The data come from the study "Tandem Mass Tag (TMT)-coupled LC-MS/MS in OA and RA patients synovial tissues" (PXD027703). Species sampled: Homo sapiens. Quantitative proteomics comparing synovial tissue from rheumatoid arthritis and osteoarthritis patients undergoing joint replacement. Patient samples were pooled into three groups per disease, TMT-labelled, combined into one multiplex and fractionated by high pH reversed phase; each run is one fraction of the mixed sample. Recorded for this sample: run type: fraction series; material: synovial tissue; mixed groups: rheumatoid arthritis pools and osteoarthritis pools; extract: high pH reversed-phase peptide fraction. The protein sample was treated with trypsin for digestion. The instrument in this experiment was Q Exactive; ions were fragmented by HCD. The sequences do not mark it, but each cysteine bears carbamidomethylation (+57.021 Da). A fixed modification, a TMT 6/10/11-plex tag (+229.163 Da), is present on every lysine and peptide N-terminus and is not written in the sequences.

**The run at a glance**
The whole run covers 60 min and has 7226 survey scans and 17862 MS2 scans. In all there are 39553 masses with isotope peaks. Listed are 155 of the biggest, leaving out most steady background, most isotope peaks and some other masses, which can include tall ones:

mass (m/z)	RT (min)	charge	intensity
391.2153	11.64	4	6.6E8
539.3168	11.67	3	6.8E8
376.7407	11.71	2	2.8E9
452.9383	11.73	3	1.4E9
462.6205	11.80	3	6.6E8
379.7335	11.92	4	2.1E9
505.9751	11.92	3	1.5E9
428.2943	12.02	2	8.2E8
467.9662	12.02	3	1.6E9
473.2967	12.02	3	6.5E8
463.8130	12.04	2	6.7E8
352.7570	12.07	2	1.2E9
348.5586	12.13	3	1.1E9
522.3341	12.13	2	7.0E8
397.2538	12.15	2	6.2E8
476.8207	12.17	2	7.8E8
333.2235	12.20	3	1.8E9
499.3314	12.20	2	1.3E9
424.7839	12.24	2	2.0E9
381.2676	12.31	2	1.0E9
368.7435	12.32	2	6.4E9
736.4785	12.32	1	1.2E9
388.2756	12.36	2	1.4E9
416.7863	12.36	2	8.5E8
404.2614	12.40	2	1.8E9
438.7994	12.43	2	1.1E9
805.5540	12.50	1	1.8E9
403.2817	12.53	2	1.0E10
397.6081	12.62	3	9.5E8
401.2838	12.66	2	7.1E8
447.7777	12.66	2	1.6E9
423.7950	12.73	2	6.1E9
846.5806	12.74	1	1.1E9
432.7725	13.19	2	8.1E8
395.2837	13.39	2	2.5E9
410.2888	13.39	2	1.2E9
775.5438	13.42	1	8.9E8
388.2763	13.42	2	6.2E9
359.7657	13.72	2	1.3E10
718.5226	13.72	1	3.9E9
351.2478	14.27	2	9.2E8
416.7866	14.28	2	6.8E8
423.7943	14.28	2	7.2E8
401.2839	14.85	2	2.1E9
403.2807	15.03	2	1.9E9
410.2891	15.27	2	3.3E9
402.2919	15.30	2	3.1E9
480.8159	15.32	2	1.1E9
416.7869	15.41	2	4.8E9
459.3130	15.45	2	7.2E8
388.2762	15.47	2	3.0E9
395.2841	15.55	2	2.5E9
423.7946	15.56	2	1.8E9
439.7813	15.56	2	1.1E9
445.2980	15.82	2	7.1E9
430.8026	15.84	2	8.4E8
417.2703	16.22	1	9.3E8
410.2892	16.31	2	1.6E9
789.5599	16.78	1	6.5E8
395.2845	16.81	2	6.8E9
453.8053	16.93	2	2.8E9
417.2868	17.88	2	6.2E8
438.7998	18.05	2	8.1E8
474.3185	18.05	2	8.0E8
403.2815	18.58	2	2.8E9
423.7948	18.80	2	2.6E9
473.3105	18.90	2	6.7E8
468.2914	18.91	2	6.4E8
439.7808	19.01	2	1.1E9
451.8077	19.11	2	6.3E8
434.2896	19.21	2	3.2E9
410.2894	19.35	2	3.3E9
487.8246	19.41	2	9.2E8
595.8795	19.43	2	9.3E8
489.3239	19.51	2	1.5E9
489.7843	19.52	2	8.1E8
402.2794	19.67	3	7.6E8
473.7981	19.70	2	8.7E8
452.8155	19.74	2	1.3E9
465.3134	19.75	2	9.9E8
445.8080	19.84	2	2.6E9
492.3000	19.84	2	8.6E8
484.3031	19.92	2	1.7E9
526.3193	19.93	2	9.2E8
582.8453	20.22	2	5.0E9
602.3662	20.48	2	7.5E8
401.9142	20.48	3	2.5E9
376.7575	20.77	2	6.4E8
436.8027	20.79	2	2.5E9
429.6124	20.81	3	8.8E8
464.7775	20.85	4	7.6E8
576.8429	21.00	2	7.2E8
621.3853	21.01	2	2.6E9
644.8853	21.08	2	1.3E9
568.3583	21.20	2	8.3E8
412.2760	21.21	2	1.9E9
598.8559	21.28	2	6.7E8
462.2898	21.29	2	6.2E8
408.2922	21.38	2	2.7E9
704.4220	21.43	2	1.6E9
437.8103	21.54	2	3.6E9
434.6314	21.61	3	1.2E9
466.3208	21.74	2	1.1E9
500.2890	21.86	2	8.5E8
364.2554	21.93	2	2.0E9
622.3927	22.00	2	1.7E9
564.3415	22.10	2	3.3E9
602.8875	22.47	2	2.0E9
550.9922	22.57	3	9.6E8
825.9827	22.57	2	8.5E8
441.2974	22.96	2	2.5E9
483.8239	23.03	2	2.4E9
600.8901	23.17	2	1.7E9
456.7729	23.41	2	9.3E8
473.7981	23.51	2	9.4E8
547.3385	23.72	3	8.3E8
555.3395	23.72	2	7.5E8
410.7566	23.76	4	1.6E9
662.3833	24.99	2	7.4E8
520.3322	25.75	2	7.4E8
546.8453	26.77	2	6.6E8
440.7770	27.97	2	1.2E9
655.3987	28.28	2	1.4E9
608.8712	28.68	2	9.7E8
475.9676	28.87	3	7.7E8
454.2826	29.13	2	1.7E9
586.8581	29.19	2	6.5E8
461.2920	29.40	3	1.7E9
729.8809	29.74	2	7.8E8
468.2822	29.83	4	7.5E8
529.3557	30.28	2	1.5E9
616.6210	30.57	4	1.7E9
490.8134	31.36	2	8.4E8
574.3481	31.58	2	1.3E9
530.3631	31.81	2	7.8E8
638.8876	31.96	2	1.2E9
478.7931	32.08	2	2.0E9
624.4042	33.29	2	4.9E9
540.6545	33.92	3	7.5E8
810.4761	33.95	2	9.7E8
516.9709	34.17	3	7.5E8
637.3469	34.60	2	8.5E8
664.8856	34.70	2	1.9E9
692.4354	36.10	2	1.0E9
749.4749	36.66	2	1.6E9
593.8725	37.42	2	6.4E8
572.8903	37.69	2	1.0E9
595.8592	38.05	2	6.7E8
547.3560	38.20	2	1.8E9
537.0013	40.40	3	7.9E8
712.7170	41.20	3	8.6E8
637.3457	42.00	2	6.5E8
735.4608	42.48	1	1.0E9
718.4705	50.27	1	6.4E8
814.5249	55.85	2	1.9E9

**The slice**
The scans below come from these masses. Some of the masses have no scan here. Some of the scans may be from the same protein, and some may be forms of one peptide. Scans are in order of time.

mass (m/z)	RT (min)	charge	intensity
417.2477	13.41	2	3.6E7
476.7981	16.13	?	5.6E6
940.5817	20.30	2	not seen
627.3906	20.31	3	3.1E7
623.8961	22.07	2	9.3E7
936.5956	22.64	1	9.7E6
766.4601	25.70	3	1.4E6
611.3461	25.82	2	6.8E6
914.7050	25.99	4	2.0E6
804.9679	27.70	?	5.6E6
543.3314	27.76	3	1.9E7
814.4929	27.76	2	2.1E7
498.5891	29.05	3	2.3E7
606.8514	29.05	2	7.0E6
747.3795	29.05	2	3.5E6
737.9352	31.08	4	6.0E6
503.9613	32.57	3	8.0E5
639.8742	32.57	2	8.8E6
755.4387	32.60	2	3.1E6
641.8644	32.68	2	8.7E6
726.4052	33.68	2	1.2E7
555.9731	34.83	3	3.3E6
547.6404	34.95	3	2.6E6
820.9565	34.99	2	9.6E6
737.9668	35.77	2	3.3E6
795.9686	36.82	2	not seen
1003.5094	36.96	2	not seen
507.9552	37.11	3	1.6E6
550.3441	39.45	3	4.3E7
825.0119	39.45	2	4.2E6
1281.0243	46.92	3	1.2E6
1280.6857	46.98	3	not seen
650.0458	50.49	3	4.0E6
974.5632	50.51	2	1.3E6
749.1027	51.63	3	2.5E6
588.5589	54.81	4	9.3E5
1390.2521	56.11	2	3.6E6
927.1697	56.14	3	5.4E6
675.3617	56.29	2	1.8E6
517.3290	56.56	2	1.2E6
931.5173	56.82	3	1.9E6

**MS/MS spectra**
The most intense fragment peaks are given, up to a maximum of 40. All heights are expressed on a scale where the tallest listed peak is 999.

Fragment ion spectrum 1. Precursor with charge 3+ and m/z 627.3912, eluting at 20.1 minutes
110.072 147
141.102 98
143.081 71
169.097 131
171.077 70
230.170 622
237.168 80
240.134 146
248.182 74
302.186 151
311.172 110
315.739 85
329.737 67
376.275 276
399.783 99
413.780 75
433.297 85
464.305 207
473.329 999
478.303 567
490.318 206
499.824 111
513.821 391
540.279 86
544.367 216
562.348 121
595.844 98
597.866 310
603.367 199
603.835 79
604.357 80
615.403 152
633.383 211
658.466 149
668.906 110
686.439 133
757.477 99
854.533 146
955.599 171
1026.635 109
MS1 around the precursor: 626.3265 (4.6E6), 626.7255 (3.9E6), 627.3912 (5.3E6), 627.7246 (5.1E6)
Putative peptide: AKPAEAPAAAAPK [near certain, 99%]
Source protein: Dihydrolipoyllysine-residue succinyltransferase component of 2-oxoglutarate dehydrogenase complex, mitochondrial (DLST, P36957)
Peak annotations:
141.102	internal-PA-CO
143.081	internal-AA
169.097	internal-PA
230.170	cleaved tag
237.168	y2++
240.134	internal-APA
311.172	internal-APAA
329.737	b2++
376.275	y1+
413.780	b4++
473.329	y2+
478.303	b5++
513.821	b6++
544.367	y3+
562.348	b7++
597.866	b8++
615.403	y4+
633.383	b9++
658.466	b2+
668.906	b10++
686.439	y5+
757.477	y6+
854.533	y7+
955.599	b5+
1026.635	b6+

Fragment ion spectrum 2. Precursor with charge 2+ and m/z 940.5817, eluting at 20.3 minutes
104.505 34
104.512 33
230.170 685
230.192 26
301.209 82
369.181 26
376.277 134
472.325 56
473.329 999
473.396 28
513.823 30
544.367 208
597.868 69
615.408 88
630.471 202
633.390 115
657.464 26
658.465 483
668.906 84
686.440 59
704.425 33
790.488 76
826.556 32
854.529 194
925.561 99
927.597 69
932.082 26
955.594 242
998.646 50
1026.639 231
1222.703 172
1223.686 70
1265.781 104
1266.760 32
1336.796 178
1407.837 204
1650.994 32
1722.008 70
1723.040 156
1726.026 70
Same neutral mass as scan 1, at another charge and at about the same time. Recurring here: that scan's b9++, b10++, y1+, y2+, y3+, y4+, y5+ and y7+.
Putative peptide: AKPAEAPAAAAPK [near certain, 99%]
Source protein: Dihydrolipoyllysine-residue succinyltransferase component of 2-oxoglutarate dehydrogenase complex, mitochondrial (DLST, P36957)
Peak annotations:
230.170	cleaved tag
301.209	b1+
369.181	internal-PAEA
376.277	y1+
473.329	y2+
513.823	b6++
544.367	y3+
597.868	b8++
615.408	y4+
630.471	a2+
633.390	b9++
658.465	b2+
668.906	b10++
686.440	y5+
704.425	b11++
790.488	y12++
826.556	b4+
854.529	y7+
925.561	y8+
932.082	parent-NH3++
955.594	b5+
998.646	a6+
1026.639	b6+
1222.703	y11+
1265.781	b9+
1336.796	b10+
1407.837	b11+

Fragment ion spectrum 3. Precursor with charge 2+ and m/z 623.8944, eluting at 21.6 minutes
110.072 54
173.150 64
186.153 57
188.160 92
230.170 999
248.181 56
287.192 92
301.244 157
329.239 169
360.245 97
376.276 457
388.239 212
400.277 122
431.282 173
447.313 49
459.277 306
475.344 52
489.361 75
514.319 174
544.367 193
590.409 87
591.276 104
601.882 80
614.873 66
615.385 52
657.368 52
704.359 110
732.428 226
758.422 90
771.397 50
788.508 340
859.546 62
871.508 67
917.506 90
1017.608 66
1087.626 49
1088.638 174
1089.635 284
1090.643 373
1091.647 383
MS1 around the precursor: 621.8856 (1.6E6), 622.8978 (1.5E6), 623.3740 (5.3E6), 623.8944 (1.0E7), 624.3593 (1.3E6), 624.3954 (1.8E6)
Putative peptide: GTAPTTLK [near certain, 99%]
Source protein: Proteoglycan 4 (PRG4, Q92954)
Peak annotations:
230.170	cleaved tag
287.192	b1+
360.245	a2+
376.276	y1+
388.239	b2+
431.282	a3+
459.277	b3+
489.361	y2+
590.409	y3+
615.385	parent-NH3++
758.422	b6+
788.508	y5+
859.546	y6+
871.508	b7+

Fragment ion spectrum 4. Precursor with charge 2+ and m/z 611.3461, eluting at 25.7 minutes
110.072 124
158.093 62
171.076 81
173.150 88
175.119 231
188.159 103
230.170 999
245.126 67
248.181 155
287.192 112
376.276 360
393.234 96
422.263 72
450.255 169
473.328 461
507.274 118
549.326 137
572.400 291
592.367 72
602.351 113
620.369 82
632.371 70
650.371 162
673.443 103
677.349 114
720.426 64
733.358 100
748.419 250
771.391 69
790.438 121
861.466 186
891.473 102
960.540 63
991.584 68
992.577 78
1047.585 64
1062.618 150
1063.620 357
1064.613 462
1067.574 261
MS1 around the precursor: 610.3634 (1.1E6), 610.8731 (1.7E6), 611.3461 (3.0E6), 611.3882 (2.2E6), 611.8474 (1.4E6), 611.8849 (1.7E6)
Putative peptide: TCVSLAVSR [near certain, 99%]
Source protein: AP-2 complex subunit alpha-1 (AP2A1, O95782)
Peak annotations:
158.093	y1-NH3+
175.119	y1+
230.170	cleaved tag
245.126	y2-NH3+
632.371	y6+
677.349	b4+
790.438	b5+
861.466	b6+
891.473	y8+
960.540	b7+
1047.585	b8+
Further peaks fit a co-eluting peptide: GYVTPVK, 2+, precursor 611.38. Ions: y1+ 376.276, b2+ 450.255, b3+ 549.326, y3+ 572.400, b4+ 650.371, y4+ 673.443

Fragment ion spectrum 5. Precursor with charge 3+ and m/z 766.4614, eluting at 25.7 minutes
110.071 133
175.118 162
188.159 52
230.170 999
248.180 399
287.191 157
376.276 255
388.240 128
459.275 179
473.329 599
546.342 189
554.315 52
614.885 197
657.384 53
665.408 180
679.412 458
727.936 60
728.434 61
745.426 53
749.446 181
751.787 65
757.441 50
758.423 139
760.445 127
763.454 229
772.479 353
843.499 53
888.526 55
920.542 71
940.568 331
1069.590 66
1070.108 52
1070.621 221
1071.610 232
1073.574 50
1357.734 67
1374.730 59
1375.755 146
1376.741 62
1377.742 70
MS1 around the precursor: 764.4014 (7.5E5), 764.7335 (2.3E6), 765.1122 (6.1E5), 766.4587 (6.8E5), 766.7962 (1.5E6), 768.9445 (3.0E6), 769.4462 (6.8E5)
Compared with scan 3, the neutral mass is about 1050.59 Da heavier. Recurring here: scan 3's b1+, b2+, b3+, b6+ and y1+.
Putative peptide: GTAPTTLKEPAPTTPK [near certain, 99%]
Source protein: Proteoglycan 4 (PRG4, Q92954)
Peak annotations:
230.170	cleaved tag
287.191	b1+
376.276	y1+
388.240	b2+
459.275	b3+
473.329	y2+
614.885	b8++
657.384	b5+
679.412	b9++
727.936	b10++
728.434	b10++ M+1
758.423	b6+
760.445	parent-H2O+++
763.454	b11++
772.479	y5+
843.499	y6+
940.568	y7+

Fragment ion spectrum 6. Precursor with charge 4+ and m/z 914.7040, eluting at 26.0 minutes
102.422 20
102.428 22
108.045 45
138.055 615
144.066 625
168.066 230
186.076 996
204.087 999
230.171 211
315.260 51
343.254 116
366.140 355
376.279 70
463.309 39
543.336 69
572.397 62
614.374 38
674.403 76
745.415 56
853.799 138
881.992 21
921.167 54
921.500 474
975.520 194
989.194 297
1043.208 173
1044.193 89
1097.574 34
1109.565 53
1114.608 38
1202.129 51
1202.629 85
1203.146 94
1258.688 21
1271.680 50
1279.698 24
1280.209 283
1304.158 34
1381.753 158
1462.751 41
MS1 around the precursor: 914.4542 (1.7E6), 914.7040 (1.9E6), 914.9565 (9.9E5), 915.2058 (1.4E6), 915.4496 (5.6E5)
Putative peptide: IAEAMLQTTTRPN(HexNAc3Hex3)QTPNSK at M+1 [very likely, 90%]
Source protein: Proteoglycan 4 (PRG4, Q92954)
Peak annotations:
138.055	ox HexNAc fragment
144.066	ox HexNAc fragment
168.066	ox HexNAc-2H2O
186.076	ox HexNAc-H2O
204.087	ox HexNAc
230.171	cleaved tag
315.260	a1+
343.254	b1+
366.140	ox HexHexNAc
376.279	y1+
463.309	y2+
543.336	b3+
614.374	b4+
674.403	y4+
745.415	b5+
853.799	Y0+++
921.500	Y1+++
989.194	Y2+++
1043.208	Y3+++
1097.574	y8-NH3+
1114.608	y8+
1271.680	b10-H2O+
1280.209	Y0++
1381.753	Y1++

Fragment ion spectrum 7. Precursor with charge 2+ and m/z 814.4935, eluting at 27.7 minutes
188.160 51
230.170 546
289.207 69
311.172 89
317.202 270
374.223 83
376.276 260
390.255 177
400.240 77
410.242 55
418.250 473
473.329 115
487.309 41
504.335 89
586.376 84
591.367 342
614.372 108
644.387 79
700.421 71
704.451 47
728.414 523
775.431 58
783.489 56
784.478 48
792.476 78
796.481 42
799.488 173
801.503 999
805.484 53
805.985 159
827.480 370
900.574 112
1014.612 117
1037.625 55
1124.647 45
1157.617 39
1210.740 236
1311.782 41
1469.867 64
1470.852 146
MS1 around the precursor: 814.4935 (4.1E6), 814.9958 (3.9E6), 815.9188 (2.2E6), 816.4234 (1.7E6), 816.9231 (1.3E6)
Putative peptide: STPVNVPISQK [near certain, 99%]
Source protein: Programmed cell death 6-interacting protein (PDCD6IP, Q8WUM4)
Peak annotations:
230.170	cleaved tag
289.207	a1+
311.172	internal-PVN
317.202	b1+
376.276	y1+
390.255	a2+
400.240	b2-H2O+
410.242	internal-PVNV
418.250	b2+
487.309	a3+
504.335	y2+
586.376	a4+
591.367	y3+
614.372	b4+
700.421	a5+
704.451	y4+
728.414	b5+
783.489	y5-H2O+
784.478	y5-NH3+
799.488	a6+
801.503	y5+
805.484	parent-H2O++
805.985	parent-NH3++
827.480	b6+
900.574	y6+
1014.612	y7+
1037.625	b8+
1124.647	b9+
1210.740	y9+
1311.782	y10+

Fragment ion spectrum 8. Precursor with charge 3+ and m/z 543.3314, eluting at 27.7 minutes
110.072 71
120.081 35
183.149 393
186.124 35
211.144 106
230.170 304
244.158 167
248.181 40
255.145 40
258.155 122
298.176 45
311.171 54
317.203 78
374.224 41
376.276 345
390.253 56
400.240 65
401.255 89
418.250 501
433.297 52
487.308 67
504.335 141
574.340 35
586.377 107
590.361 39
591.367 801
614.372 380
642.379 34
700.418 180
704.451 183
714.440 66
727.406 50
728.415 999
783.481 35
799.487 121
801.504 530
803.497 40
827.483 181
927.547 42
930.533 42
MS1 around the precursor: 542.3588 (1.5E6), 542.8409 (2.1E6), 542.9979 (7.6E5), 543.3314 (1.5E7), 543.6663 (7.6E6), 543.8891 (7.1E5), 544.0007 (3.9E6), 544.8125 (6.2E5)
The same neutral mass as scan 7, at another charge and at about the same time. Recurring here: that scan's b4+, b5+, b6+, y1+, y2+, y3+, y4+ and y5+.
Putative peptide: STPVNVPISQK [near certain, 99%]
Source protein: Programmed cell death 6-interacting protein (PDCD6IP, Q8WUM4)
Peak annotations:
183.149	internal-PI-CO
211.144	internal-PI
230.170	cleaved tag
244.158	y2-NH3++
298.176	internal-TPV
311.171	internal-PVN
317.203	b1+
376.276	y1+
390.253	a2+
400.240	b2-H2O+
401.255	y5++
418.250	b2+
487.308	a3+
504.335	y2+
574.340	y3-NH3+
586.377	a4+
591.367	y3+
614.372	b4+
700.418	a5+
704.451	y4+
728.415	b5+
799.487	a6+
801.504	y5+
827.483	b6+

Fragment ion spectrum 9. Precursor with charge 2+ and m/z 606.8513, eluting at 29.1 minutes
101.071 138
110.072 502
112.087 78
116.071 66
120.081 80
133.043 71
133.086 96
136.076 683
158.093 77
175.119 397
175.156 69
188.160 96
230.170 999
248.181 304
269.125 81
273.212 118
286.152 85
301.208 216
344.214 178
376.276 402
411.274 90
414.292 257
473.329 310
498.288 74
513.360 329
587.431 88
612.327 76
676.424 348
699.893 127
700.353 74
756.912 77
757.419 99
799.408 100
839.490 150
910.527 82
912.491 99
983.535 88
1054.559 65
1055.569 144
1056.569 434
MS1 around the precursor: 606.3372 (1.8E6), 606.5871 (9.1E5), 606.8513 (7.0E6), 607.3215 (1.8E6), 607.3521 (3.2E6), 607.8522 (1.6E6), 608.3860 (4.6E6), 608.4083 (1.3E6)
Putative peptide: ALVYYAQR [near certain, 99%]
Source protein: Hormone-sensitive lipase (LIPE, Q05469)
Peak annotations:
101.071	imm(Q)
112.087	imm(R-NH3)
136.076	imm(Y)
158.093	y1-NH3+
175.119	y1+
230.170	cleaved tag
273.212	a1+
286.152	y2-NH3+
301.208	b1+
414.292	b2+
513.360	b3+
676.424	b4+
799.408	y6+
839.490	b5+
910.527	b6+
912.491	y7+

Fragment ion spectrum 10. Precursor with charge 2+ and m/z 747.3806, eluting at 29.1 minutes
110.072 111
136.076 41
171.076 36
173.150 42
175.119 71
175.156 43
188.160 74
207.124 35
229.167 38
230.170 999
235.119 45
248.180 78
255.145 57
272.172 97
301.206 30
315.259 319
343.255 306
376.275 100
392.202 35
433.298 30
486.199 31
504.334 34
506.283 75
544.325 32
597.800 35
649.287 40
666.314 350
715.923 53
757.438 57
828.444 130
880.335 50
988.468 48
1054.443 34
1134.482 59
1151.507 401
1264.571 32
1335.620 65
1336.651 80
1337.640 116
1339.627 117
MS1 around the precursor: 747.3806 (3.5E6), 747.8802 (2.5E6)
Putative peptide: LPSWDCPHPR [near certain, 99%]
Source protein: CCN family member 5 (CCN5, O76076)
Peak annotations:
110.072	imm(H)
175.119	y1+
207.124	internal-PH-CO
230.170	cleaved tag
235.119	internal-PH
255.145	y2-NH3+
272.172	y2+
315.259	a1+
343.255	b1+
392.202	y3-NH3+
486.199	internal-PSWD
506.283	y4+
649.287	y5-NH3+
666.314	y5+
828.444	b5+
988.468	b6+
1054.443	y8+
1134.482	y9-NH3+
1151.507	y9+

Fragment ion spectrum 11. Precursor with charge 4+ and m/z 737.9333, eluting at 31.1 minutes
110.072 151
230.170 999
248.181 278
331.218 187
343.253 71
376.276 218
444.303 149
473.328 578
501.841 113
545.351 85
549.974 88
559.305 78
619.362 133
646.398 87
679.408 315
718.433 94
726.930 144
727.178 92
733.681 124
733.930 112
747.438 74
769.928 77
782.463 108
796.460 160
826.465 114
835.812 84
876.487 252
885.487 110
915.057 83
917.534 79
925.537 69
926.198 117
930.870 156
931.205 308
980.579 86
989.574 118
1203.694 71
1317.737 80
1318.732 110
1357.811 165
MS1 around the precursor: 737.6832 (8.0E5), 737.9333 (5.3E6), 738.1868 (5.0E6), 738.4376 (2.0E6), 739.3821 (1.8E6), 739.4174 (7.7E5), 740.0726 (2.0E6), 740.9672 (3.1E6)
Putative peptide: TITTTEIMNKPEETAKPK [near certain, 99%]
Source protein: Proteoglycan 4 (PRG4, Q92954)
Peak annotations:
230.170	cleaved tag
331.218	b1+
376.276	y1+
444.303	b2+
473.328	y2+
501.841	y5++
545.351	b3+
646.398	b4+
679.408	y8++
733.681	parent-NH3++++
733.930	parent-NH3++++ M+1
796.460	b10++
835.812	y16+++
876.487	b6+
885.487	internal-PEETAK
915.057	y10++
980.579	y11++
989.574	b7+
1357.811	y8+

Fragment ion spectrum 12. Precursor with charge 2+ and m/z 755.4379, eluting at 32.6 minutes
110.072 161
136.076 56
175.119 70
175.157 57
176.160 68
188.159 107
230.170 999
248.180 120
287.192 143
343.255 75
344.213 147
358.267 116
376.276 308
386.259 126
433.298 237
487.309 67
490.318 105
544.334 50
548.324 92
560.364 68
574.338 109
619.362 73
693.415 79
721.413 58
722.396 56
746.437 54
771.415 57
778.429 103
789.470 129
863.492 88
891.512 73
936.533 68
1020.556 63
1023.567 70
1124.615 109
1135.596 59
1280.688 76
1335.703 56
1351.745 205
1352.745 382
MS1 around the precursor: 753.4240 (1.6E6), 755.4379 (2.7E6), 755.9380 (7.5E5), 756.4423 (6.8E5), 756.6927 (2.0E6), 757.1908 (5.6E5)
Putative peptide: GVTSFGLENK [near certain, 99%]
Source protein: Granzyme A (GZMA, P12544)
Peak annotations:
230.170	cleaved tag
287.192	b1+
358.267	a2+
376.276	y1+
386.259	b2+
487.309	b3+
490.318	y2+
574.338	b4+
619.362	y3+
693.415	a5+
721.413	b5+
746.437	parent-H2O++
778.429	b6+
789.470	y5+
891.512	b7+
936.533	y6+
1020.556	b8+
1023.567	y7+
1124.615	y8+

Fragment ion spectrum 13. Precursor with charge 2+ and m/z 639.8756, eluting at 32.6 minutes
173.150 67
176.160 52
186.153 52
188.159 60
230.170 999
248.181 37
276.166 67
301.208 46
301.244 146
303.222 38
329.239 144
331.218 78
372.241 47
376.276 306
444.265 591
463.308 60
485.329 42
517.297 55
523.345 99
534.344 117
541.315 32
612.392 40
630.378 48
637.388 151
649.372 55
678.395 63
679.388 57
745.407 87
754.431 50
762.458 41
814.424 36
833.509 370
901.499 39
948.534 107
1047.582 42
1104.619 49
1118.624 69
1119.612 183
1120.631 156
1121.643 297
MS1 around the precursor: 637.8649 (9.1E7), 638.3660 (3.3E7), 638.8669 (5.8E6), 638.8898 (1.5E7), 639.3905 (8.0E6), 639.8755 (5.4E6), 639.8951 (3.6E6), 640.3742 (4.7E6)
Putative peptide: TWLDSAK [near certain, 99%]
Source protein: Protein 4.1 (EPB41, P11171)
Peak annotations:
230.170	cleaved tag
303.222	a1+
331.218	b1+
376.276	y1+
517.297	b2+
534.344	y3+
630.378	b3+
649.372	y4+
745.407	b4+
762.458	y5+
814.424	b5-H2O+
948.534	y6+

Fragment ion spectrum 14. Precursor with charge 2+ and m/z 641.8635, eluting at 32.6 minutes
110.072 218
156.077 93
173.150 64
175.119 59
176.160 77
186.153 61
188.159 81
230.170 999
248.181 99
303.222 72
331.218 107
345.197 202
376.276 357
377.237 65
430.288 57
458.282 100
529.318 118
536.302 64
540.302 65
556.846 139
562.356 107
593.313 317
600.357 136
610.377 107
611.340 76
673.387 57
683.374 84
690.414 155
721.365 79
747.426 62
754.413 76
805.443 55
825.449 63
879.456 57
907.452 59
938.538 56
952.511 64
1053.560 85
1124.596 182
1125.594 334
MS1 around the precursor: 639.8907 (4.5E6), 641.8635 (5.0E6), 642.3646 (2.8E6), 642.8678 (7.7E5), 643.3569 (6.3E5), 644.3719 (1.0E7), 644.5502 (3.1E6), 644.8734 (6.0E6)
Putative peptide: DLAAFCK [near certain, 99%]
Source protein: Spectrin beta chain, erythrocytic (SPTB, P11277)
Peak annotations:
230.170	cleaved tag
345.197	b1+
376.276	y1+
430.288	a2+
458.282	b2+
529.318	b3+
536.302	y2+
600.357	b4+
683.374	y3+
747.426	b5+
754.413	y4+
825.449	y5+
879.456	a6+
907.452	b6+
938.538	y6+

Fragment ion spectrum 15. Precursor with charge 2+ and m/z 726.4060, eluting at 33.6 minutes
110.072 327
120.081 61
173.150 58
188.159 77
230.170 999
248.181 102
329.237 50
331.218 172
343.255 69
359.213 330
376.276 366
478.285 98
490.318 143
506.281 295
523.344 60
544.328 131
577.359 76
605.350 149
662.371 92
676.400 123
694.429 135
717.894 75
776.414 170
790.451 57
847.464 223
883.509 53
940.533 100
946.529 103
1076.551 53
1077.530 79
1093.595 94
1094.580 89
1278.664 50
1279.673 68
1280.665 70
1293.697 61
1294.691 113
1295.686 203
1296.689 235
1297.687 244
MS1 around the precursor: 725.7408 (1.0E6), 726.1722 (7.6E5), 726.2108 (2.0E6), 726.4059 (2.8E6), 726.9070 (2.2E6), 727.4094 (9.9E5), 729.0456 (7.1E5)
Putative peptide: EFVGNWNK [near certain, 99%]
Source protein: Lactadherin (MFGE8, Q08431)
Peak annotations:
120.081	imm(F)
230.170	cleaved tag
331.218	a1+
359.213	b1+
376.276	y1+
478.285	a2+
490.318	y2+
506.281	b2+
577.359	a3+
605.350	b3+
662.371	b4+
676.400	y3+
717.894	parent-NH3++
776.414	b5+
847.464	y5+
946.529	y6+
1093.595	y7+

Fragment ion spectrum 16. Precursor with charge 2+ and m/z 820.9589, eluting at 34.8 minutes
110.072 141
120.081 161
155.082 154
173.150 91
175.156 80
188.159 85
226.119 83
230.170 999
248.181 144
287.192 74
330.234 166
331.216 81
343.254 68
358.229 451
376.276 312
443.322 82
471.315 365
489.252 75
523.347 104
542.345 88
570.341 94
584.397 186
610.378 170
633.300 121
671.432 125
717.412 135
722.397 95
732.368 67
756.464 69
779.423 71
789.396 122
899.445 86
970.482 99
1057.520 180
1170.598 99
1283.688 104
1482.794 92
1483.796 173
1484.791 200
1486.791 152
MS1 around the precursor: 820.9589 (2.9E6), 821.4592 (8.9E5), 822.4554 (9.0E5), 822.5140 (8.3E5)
Putative peptide: QLLSACESFK [near certain, 99%]
Source protein: Nicotinamide N-methyltransferase (NNMT, P40261)
Peak annotations:
120.081	imm(F)
230.170	cleaved tag
330.234	a1+
358.229	b1+
376.276	y1+
443.322	a2+
471.315	b2+
523.347	y2+
584.397	b3+
610.378	y3+
671.432	b4+
722.397	y4-NH3+
899.445	y5+
970.482	y6+
1057.520	y7+
1170.598	y8+
1283.688	y9+

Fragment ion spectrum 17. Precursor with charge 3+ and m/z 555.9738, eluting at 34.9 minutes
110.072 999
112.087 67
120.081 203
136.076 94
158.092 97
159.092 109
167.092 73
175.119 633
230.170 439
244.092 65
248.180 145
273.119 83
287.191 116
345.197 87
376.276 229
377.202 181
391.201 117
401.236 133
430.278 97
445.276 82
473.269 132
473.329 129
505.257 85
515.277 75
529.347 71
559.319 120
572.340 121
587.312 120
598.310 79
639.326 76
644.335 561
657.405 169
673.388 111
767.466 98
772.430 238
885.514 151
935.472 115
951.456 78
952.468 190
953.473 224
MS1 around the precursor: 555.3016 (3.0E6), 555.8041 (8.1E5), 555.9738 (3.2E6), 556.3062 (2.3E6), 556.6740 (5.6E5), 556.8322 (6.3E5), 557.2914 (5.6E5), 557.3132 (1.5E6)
Putative peptide: GNWGHLDQVAALR [near certain, 99%]
Source protein: Liver carboxylesterase 1 (CES1, P23141)
Peak annotations:
110.072	imm(H)
112.087	imm(R-NH3)
158.092	y1-NH3+
159.092	imm(W)
175.119	y1+
230.170	cleaved tag
244.092	internal-DQ
287.191	b1+
391.201	b5++
401.236	b2+
430.278	y4+
505.257	b7++
529.347	y5+
559.319	a3+
587.312	b3+
644.335	b4+
657.405	y6+
772.430	y7+
885.514	y8+

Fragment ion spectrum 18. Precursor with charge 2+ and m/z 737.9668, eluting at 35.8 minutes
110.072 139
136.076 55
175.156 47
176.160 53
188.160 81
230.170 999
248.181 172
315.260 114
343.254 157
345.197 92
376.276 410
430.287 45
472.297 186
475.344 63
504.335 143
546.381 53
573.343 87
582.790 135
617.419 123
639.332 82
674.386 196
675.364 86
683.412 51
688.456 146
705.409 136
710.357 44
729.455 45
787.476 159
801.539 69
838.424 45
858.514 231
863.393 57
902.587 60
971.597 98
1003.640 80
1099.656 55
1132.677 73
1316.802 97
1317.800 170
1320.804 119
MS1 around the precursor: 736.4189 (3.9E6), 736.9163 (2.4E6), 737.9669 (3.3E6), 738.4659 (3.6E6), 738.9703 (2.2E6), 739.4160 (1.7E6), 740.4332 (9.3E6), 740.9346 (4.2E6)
Putative peptide: LETTLALQK [near certain, 99%]
Source protein: Spectrin beta chain, erythrocytic (SPTB, P11277)
Peak annotations:
230.170	cleaved tag
315.260	a1+
343.254	b1+
376.276	y1+
472.297	b2+
504.335	y2+
573.343	b3+
617.419	y3+
674.386	b4+
688.456	y4+
729.455	parent-NH3++
787.476	b5+
801.539	y5+
858.514	b6+
902.587	y6+
971.597	b7+
1003.640	y7+
1099.656	b8+
1132.677	y8+

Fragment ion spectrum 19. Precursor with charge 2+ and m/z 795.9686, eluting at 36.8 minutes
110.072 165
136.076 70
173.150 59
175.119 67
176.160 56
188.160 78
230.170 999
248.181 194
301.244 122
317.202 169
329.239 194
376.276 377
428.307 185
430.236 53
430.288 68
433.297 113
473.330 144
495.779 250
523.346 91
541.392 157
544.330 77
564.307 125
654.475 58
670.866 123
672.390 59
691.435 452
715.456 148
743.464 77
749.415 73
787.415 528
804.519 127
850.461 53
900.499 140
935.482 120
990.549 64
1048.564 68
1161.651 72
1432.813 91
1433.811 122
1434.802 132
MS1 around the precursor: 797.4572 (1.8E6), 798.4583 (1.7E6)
Putative peptide: SLNQDIPAFK [near certain, 99%]
Source protein: Exportin-1 (XPO1, O14980)
Peak annotations:
230.170	cleaved tag
317.202	b1+
376.276	y1+
430.288	b2+
523.346	y2+
544.330	b3+
672.390	b4+
691.435	y4+
787.415	b5+
804.519	y5+
900.499	b6+
1161.651	y8+

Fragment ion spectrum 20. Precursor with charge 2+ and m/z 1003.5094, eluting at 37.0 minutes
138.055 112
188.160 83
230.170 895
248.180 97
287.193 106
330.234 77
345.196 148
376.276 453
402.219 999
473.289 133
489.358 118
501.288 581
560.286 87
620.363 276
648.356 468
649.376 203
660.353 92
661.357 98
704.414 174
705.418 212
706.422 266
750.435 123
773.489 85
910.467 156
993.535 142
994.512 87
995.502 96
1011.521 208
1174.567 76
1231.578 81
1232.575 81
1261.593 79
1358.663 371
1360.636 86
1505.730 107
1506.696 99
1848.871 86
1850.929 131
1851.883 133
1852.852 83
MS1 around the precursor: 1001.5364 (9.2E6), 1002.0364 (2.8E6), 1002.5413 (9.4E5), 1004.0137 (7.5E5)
Putative peptide: GDVFPSYTCTCLK [near certain, 99%]
Source protein: Lactadherin (MFGE8, Q08431)
Peak annotations:
230.170	cleaved tag
287.193	b1+
376.276	y1+
402.219	b2+
473.289	a3+
489.358	y2+
501.288	b3+
620.363	a4+
648.356	b4+
750.435	y4+
910.467	y5+
994.512	parent-H2O++
995.502	b7+
1011.521	y6+
1174.567	y7+
1261.593	y8+
1358.663	y9+
1505.730	y10+

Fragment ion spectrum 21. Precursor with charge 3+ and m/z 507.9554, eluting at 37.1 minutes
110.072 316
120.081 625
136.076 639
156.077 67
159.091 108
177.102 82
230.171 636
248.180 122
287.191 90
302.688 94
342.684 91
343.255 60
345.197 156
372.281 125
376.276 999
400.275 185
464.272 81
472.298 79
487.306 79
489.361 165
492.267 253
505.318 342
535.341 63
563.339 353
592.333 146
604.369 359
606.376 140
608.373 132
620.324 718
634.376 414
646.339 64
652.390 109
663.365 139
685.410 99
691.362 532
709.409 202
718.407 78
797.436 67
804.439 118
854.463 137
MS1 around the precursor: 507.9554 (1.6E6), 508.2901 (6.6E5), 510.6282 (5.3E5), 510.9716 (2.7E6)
Putative peptide: DFQALNPMK [near certain, 99%]
Source protein: Maleylacetoacetate isomerase (GSTZ1, O43708)
Peak annotations:
120.081	imm(F)
230.171	cleaved tag
302.688	y3++
345.197	b1+
376.276	y1+
464.272	a2+
492.267	b2+
592.333	a3+
604.369	y3+
620.324	b3+
663.365	a4+
691.362	b4+
718.407	y4+
804.439	b5+

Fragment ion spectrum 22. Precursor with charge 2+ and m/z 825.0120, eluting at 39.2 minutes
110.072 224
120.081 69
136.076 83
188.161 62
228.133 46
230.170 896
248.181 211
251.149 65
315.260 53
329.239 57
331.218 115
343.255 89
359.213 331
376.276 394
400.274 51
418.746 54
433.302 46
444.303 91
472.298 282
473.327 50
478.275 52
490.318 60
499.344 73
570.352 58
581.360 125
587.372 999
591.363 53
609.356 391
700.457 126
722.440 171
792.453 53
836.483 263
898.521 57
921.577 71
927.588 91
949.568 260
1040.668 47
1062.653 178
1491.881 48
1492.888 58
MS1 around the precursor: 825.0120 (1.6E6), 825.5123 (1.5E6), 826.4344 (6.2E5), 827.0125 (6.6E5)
Putative peptide: ELHINLIPNK [near certain, 99%]
Source protein: Heat shock protein HSP 90-alpha (HSP90AA1, P07900) (or a close relative)
Peak annotations:
110.072	imm(H)
228.133	internal-IN
230.170	cleaved tag
251.149	internal-LH
331.218	a1+
359.213	b1+
376.276	y1+
418.746	b5++
444.303	a2+
472.298	b2+
478.275	internal-LHIN
490.318	y2+
581.360	a3+
587.372	y3+
609.356	b3+
700.457	y4+
722.440	b4+
836.483	b5+
921.577	a6+
927.588	y6+
949.568	b6+
1040.668	y7+
1062.653	b7+

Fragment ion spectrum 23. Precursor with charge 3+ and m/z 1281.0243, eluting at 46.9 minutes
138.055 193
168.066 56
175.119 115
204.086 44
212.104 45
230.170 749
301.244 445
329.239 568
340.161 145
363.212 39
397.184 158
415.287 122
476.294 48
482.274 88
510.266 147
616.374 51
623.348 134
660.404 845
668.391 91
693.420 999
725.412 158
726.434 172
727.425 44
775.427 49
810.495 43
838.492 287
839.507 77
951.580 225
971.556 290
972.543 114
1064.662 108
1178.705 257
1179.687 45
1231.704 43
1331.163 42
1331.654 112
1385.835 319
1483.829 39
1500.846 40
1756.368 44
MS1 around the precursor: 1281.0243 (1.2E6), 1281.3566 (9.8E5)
Putative peptide: VPNQGIIINPMLSDETNICN(deam)GKPVDGLTTLR at M+2 [very likely, 90%]
Source protein: Proteoglycan 4 (PRG4, Q92954)
Peak annotations:
175.119	y1+
212.104	internal-PN
230.170	cleaved tag
301.244	a1+
329.239	b1+
340.161	internal-PNQ
397.184	internal-PNQG
415.287	internal-GK
510.266	internal-PNQGI
623.348	internal-PNQGII
660.404	y6+
668.391	b4+
693.420	y11++
725.412	b5+
775.427	y7+
838.492	b6+
951.580	b7+
971.556	y9+
1064.662	b8+
1178.705	b9+
1331.163	y22++
1331.654	y22++ M+1
1385.835	y11+
1483.829	y12-NH3+
1500.846	y12+

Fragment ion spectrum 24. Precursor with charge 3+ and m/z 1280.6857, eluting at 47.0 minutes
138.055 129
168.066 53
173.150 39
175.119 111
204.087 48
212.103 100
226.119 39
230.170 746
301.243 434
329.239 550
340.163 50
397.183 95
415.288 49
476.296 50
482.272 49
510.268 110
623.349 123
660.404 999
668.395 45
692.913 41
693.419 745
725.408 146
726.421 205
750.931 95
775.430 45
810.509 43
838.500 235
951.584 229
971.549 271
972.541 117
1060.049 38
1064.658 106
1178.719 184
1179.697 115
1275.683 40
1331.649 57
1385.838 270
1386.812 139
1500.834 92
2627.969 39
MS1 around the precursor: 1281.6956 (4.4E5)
Putative peptide: VPNQGIIINPMLSDETNICN(deam)GKPVDGLTTLR at M+1 [very likely, 90%]
Source protein: Proteoglycan 4 (PRG4, Q92954)
Peak annotations:
175.119	y1+
212.103	internal-PN
230.170	cleaved tag
301.243	a1+
329.239	b1+
340.163	internal-PNQ
397.183	internal-PNQG
415.288	internal-GK
510.268	internal-PNQGI
623.349	internal-PNQGII
660.404	y6+
668.395	b4+
693.419	y11++
725.408	b5+
750.931	y12++
775.430	y7+
810.509	a6+
838.500	b6+
951.584	b7+
971.549	y9+
1064.658	b8+
1178.719	b9+
1385.838	y11+

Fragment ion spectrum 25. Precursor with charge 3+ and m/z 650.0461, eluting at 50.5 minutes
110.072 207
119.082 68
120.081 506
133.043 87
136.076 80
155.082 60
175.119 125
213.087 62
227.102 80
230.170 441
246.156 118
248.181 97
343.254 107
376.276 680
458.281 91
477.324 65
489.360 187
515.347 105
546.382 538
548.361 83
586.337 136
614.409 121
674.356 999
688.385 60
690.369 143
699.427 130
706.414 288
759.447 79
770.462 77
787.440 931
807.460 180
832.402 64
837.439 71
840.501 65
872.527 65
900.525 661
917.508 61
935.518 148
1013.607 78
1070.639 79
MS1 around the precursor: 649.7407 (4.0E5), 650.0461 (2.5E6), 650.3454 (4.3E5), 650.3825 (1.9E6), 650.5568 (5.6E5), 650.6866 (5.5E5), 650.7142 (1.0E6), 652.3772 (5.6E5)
Putative peptide: LDTDILLGATCGLK [near certain, 99%]
Source protein: Glycerol-3-phosphate phosphatase (PGP, A6NDG6)
Peak annotations:
133.043	imm(C(cam))
230.170	cleaved tag
343.254	b1+
376.276	y1+
458.281	b2+
489.360	y2+
546.382	y3+
674.356	b4+
706.414	y4+
759.447	a5+
787.440	b5+
807.460	y5+
872.527	a6+
900.525	b6+
917.508	y7-H2O+
935.518	y7+
1013.607	b7+
1070.639	b8+

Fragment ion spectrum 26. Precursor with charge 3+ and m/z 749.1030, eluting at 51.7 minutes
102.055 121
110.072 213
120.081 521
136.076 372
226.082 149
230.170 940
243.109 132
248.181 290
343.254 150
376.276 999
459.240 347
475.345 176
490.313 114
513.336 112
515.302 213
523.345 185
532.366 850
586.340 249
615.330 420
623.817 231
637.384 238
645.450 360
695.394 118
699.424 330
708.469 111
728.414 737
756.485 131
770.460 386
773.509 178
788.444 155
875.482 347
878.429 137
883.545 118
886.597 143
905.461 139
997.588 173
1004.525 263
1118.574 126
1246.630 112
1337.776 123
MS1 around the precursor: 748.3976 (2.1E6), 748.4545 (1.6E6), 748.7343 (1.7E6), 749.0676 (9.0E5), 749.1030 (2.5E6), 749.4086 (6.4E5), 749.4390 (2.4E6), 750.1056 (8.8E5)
Putative peptide: NN(deam)GVLFENQLLQIGVK [very likely, 85%] or N(deam)NGVLFENQLLQIGVK [long shot, 15%]
Same sequence; the site is what is uncertain.
Source protein: AP-2 complex subunit alpha-1 (AP2A1, O95782)
Peak annotations under the best match:
102.055	imm(E)
120.081	imm(F)
230.170	cleaved tag
243.109	internal-NQ
376.276	y1+
459.240	b2+
475.345	y2+
532.366	y3+
615.330	b4+
645.450	y4+
728.414	b5+
756.485	y5-NH3+
773.509	y5+
875.482	b6+
886.597	y6+
1004.525	b7+
1118.574	b8+
1246.630	b9+

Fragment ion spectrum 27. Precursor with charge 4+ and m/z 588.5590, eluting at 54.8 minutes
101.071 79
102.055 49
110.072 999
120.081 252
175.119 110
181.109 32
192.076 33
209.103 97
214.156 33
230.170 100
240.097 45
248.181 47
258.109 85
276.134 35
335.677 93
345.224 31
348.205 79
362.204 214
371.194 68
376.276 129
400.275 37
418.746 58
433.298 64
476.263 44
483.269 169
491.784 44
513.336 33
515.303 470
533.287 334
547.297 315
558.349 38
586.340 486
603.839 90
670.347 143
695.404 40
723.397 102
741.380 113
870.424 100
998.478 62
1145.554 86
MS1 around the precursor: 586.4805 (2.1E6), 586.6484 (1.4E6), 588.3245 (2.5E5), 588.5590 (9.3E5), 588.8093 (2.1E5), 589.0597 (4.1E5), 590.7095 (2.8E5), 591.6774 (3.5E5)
Putative peptide: GLDAHLEQIFQEAHGMVAR [near certain, 99%]
Source protein: Spectrin beta chain, erythrocytic (SPTB, P11277)
Peak annotations:
101.071	imm(Q)
102.055	imm(E)
110.072	imm(H)
120.081	imm(F)
175.119	y1+
181.109	internal-AH-CO
209.103	internal-AH
230.170	cleaved tag
240.097	internal-EQ-H2O
258.109	internal-EQ
276.134	internal-FQ
335.677	y6++
345.224	y3+
362.204	b5++
371.194	y7++
400.275	b2+
418.746	b6++
476.263	y4+
483.269	b7++
515.303	b3+
533.287	y5+
547.297	b8++
558.349	a4+
586.340	b4+
603.839	b9++
670.347	y6+
695.404	a5+
723.397	b5+
741.380	y7+
870.424	y8+
998.478	y9+
1145.554	y10+

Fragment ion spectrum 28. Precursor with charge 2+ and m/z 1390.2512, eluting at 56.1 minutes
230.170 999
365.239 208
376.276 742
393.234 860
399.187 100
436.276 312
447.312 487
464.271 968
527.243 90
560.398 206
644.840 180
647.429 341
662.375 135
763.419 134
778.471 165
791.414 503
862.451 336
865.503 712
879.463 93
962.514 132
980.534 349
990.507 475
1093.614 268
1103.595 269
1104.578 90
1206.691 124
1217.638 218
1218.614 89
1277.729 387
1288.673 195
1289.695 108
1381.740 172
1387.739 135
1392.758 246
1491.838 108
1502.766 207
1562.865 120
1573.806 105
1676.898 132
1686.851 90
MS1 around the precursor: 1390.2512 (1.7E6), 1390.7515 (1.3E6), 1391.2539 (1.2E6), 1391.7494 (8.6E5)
Putative peptide: YAPTEAQLNAVDALIDSMSLAK [near certain, 99%]
Source protein: X-ray repair cross-complementing protein 5 (XRCC5, P13010)
Peak annotations:
230.170	cleaved tag
365.239	a1+
376.276	y1+
393.234	b1+
399.187	internal-APTE
436.276	a2+
447.312	y2+
464.271	b2+
527.243	internal-PTEAQ
560.398	y3+
647.429	y4+
662.375	b4+
763.419	a5+
778.471	y5+
791.414	b5+
862.451	b6+
865.503	y6+
962.514	y7-H2O+
980.534	y7+
990.507	b7+
1093.614	y8+
1103.595	b8+
1206.691	y9+
1217.638	b9+
1277.729	y10+
1288.673	b10+
1381.740	parent-NH3++
1387.739	b11+
1392.758	y11+
1491.838	y12+
1502.766	b12+
1562.865	y13+
1573.806	b13+
1676.898	y14+

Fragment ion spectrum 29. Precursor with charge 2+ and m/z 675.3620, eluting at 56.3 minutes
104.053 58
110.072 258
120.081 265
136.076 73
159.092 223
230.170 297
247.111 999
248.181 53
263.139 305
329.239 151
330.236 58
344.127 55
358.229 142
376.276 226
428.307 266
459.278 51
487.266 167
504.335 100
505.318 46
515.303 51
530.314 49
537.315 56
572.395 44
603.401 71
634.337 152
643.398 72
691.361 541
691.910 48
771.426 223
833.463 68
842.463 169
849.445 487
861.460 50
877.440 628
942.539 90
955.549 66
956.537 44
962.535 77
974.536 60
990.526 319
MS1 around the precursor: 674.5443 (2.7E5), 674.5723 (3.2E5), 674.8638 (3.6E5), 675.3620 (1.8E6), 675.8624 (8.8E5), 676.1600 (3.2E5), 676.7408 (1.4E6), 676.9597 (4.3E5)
Putative peptide: QEFGWLIPM [near certain, 99%]
Source protein: Liver carboxylesterase 1 (CES1, P23141)
Peak annotations:
104.053	imm(M)
120.081	imm(F)
159.092	imm(W)
230.170	cleaved tag
247.111	y2+
330.236	a1+
358.229	b1+
459.278	a2+
487.266	b2+
634.337	b3+
691.361	b4+
849.445	a5+
877.440	b5+
962.535	a6+
990.526	b6+

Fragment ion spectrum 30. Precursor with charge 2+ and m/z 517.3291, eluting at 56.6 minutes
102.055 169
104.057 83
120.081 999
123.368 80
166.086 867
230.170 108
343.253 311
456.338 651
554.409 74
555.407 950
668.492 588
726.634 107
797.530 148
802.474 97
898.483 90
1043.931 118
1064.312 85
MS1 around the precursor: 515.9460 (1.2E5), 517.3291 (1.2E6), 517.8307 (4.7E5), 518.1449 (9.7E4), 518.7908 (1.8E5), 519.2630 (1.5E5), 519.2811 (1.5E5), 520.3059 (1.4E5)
Putative peptide: LLVLEAF [near certain, 99%]
Source protein: Maleylacetoacetate isomerase (GSTZ1, O43708)
Peak annotations:
102.055	imm(E)
120.081	imm(F)
166.086	y1+
230.170	cleaved tag
343.253	b1+
456.338	b2+
555.407	b3+
668.492	b4+
797.530	b5+

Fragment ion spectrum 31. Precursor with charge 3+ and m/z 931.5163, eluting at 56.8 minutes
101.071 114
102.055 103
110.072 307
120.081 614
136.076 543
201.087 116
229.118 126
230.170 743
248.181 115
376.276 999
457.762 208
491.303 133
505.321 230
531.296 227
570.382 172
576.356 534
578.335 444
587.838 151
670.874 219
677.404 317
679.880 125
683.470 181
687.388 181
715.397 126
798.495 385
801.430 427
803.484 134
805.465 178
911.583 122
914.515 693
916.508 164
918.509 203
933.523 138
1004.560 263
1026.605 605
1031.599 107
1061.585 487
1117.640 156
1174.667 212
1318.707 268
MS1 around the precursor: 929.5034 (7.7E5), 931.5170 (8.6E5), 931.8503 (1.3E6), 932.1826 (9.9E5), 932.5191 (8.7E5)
Putative peptide: QITDNIFLTTAEVIAQQVSDK [near certain, 99%]
Source protein: NADP-dependent malic enzyme (ME1, P48163)
Peak annotations:
101.071	imm(Q)
102.055	imm(E)
120.081	imm(F)
201.087	internal-AE
229.118	internal-EV
230.170	cleaved tag
376.276	y1+
491.303	y2+
578.335	y3+
677.404	y4+
687.388	b4+
801.430	b5+
805.465	y5+
914.515	b6+
933.523	y6+
1004.560	y7+
1061.585	b7+
1117.640	y8+
1174.667	b8+

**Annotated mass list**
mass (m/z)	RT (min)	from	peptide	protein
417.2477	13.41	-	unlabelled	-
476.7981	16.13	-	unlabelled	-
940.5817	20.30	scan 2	AKPAEAPAAAAPK	DLST
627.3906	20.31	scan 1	AKPAEAPAAAAPK	DLST
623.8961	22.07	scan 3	GTAPTTLK	PRG4
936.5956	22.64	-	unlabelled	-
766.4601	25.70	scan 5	GTAPTTLKEPAPTTPK	PRG4
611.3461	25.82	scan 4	TCVSLAVSR	AP2A1
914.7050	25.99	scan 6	IAEAMLQTTTRPN(HexNAc3Hex3)QTPNSK at M+1	PRG4
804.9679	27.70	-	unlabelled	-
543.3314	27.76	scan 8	STPVNVPISQK	PDCD6IP
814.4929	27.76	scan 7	STPVNVPISQK	PDCD6IP
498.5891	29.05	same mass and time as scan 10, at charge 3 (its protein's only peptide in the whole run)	LPSWDCPHPR	CCN5 (rests on one peptide)
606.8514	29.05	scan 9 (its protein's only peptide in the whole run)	ALVYYAQR	LIPE (rests on one peptide)
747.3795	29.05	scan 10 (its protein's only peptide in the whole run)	LPSWDCPHPR	CCN5 (rests on one peptide)
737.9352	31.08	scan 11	TITTTEIMNKPEETAKPK	PRG4
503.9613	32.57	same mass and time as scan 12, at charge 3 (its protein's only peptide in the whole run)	GVTSFGLENK	GZMA (rests on one peptide)
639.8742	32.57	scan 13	TWLDSAK	EPB41
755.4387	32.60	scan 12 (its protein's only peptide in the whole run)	GVTSFGLENK	GZMA (rests on one peptide)
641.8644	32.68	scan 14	DLAAFCK	SPTB
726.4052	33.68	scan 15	EFVGNWNK	MFGE8
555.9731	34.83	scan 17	GNWGHLDQVAALR	CES1
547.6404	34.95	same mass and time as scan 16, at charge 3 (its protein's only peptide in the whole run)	QLLSACESFK	NNMT (rests on one peptide)
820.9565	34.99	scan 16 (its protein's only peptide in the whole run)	QLLSACESFK	NNMT (rests on one peptide)
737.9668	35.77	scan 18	LETTLALQK	SPTB
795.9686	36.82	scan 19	SLNQDIPAFK	XPO1
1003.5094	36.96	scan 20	GDVFPSYTCTCLK	MFGE8
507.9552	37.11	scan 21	DFQALNPMK	GSTZ1
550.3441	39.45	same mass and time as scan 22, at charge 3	ELHINLIPNK	HSP90AA1 (or a close relative)
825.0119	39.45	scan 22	ELHINLIPNK	HSP90AA1 (or a close relative)
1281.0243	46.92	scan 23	VPNQGIIINPMLSDETNICN(deam)GKPVDGLTTLR at M+2	PRG4
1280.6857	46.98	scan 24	VPNQGIIINPMLSDETNICN(deam)GKPVDGLTTLR at M+1	PRG4
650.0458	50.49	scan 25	LDTDILLGATCGLK	PGP
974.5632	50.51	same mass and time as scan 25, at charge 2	LDTDILLGATCGLK	PGP
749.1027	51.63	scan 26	NN(deam)GVLFENQLLQIGVK (site uncertain)	AP2A1
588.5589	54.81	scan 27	GLDAHLEQIFQEAHGMVAR	SPTB
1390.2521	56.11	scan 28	YAPTEAQLNAVDALIDSMSLAK	XRCC5
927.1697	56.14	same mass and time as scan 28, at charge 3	YAPTEAQLNAVDALIDSMSLAK	XRCC5
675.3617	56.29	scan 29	QEFGWLIPM	CES1
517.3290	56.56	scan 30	LLVLEAF	GSTZ1
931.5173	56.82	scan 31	QITDNIFLTTAEVIAQQVSDK	ME1

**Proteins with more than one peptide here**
- Scans 3, 5, 6, 11, 23 and 24: 5 peptides of Proteoglycan 4 (PRG4, Q92954). These scans cover residues 711-726, 991-1008, 1068-1086 and 1128-1158 of its 1404 residues.
- Scans 4 and 26: 2 peptides of AP-2 complex subunit alpha-1 (AP2A1, O95782). These scans cover residues 224-232 and 751-766 of its 977 residues.
- Scans 14, 18 and 27: 3 peptides of Spectrin beta chain, erythrocytic (SPTB, P11277). These scans cover residues 524-532, 688-706 and 730-736 of its 2137 residues.
- Scans 15 and 20: 2 peptides of Lactadherin (MFGE8, Q08431). These scans cover residues 47-59 and 181-188 of its 387 residues.
- Scans 17 and 29: 2 peptides of Liver carboxylesterase 1 (CES1, P23141). These scans cover residues 187-199 and 353-361 of its 567 residues.
- Scans 21 and 30: 2 peptides of Maleylacetoacetate isomerase (GSTZ1, O43708). These scans cover residues 49-57 and 193-199 of its 216 residues.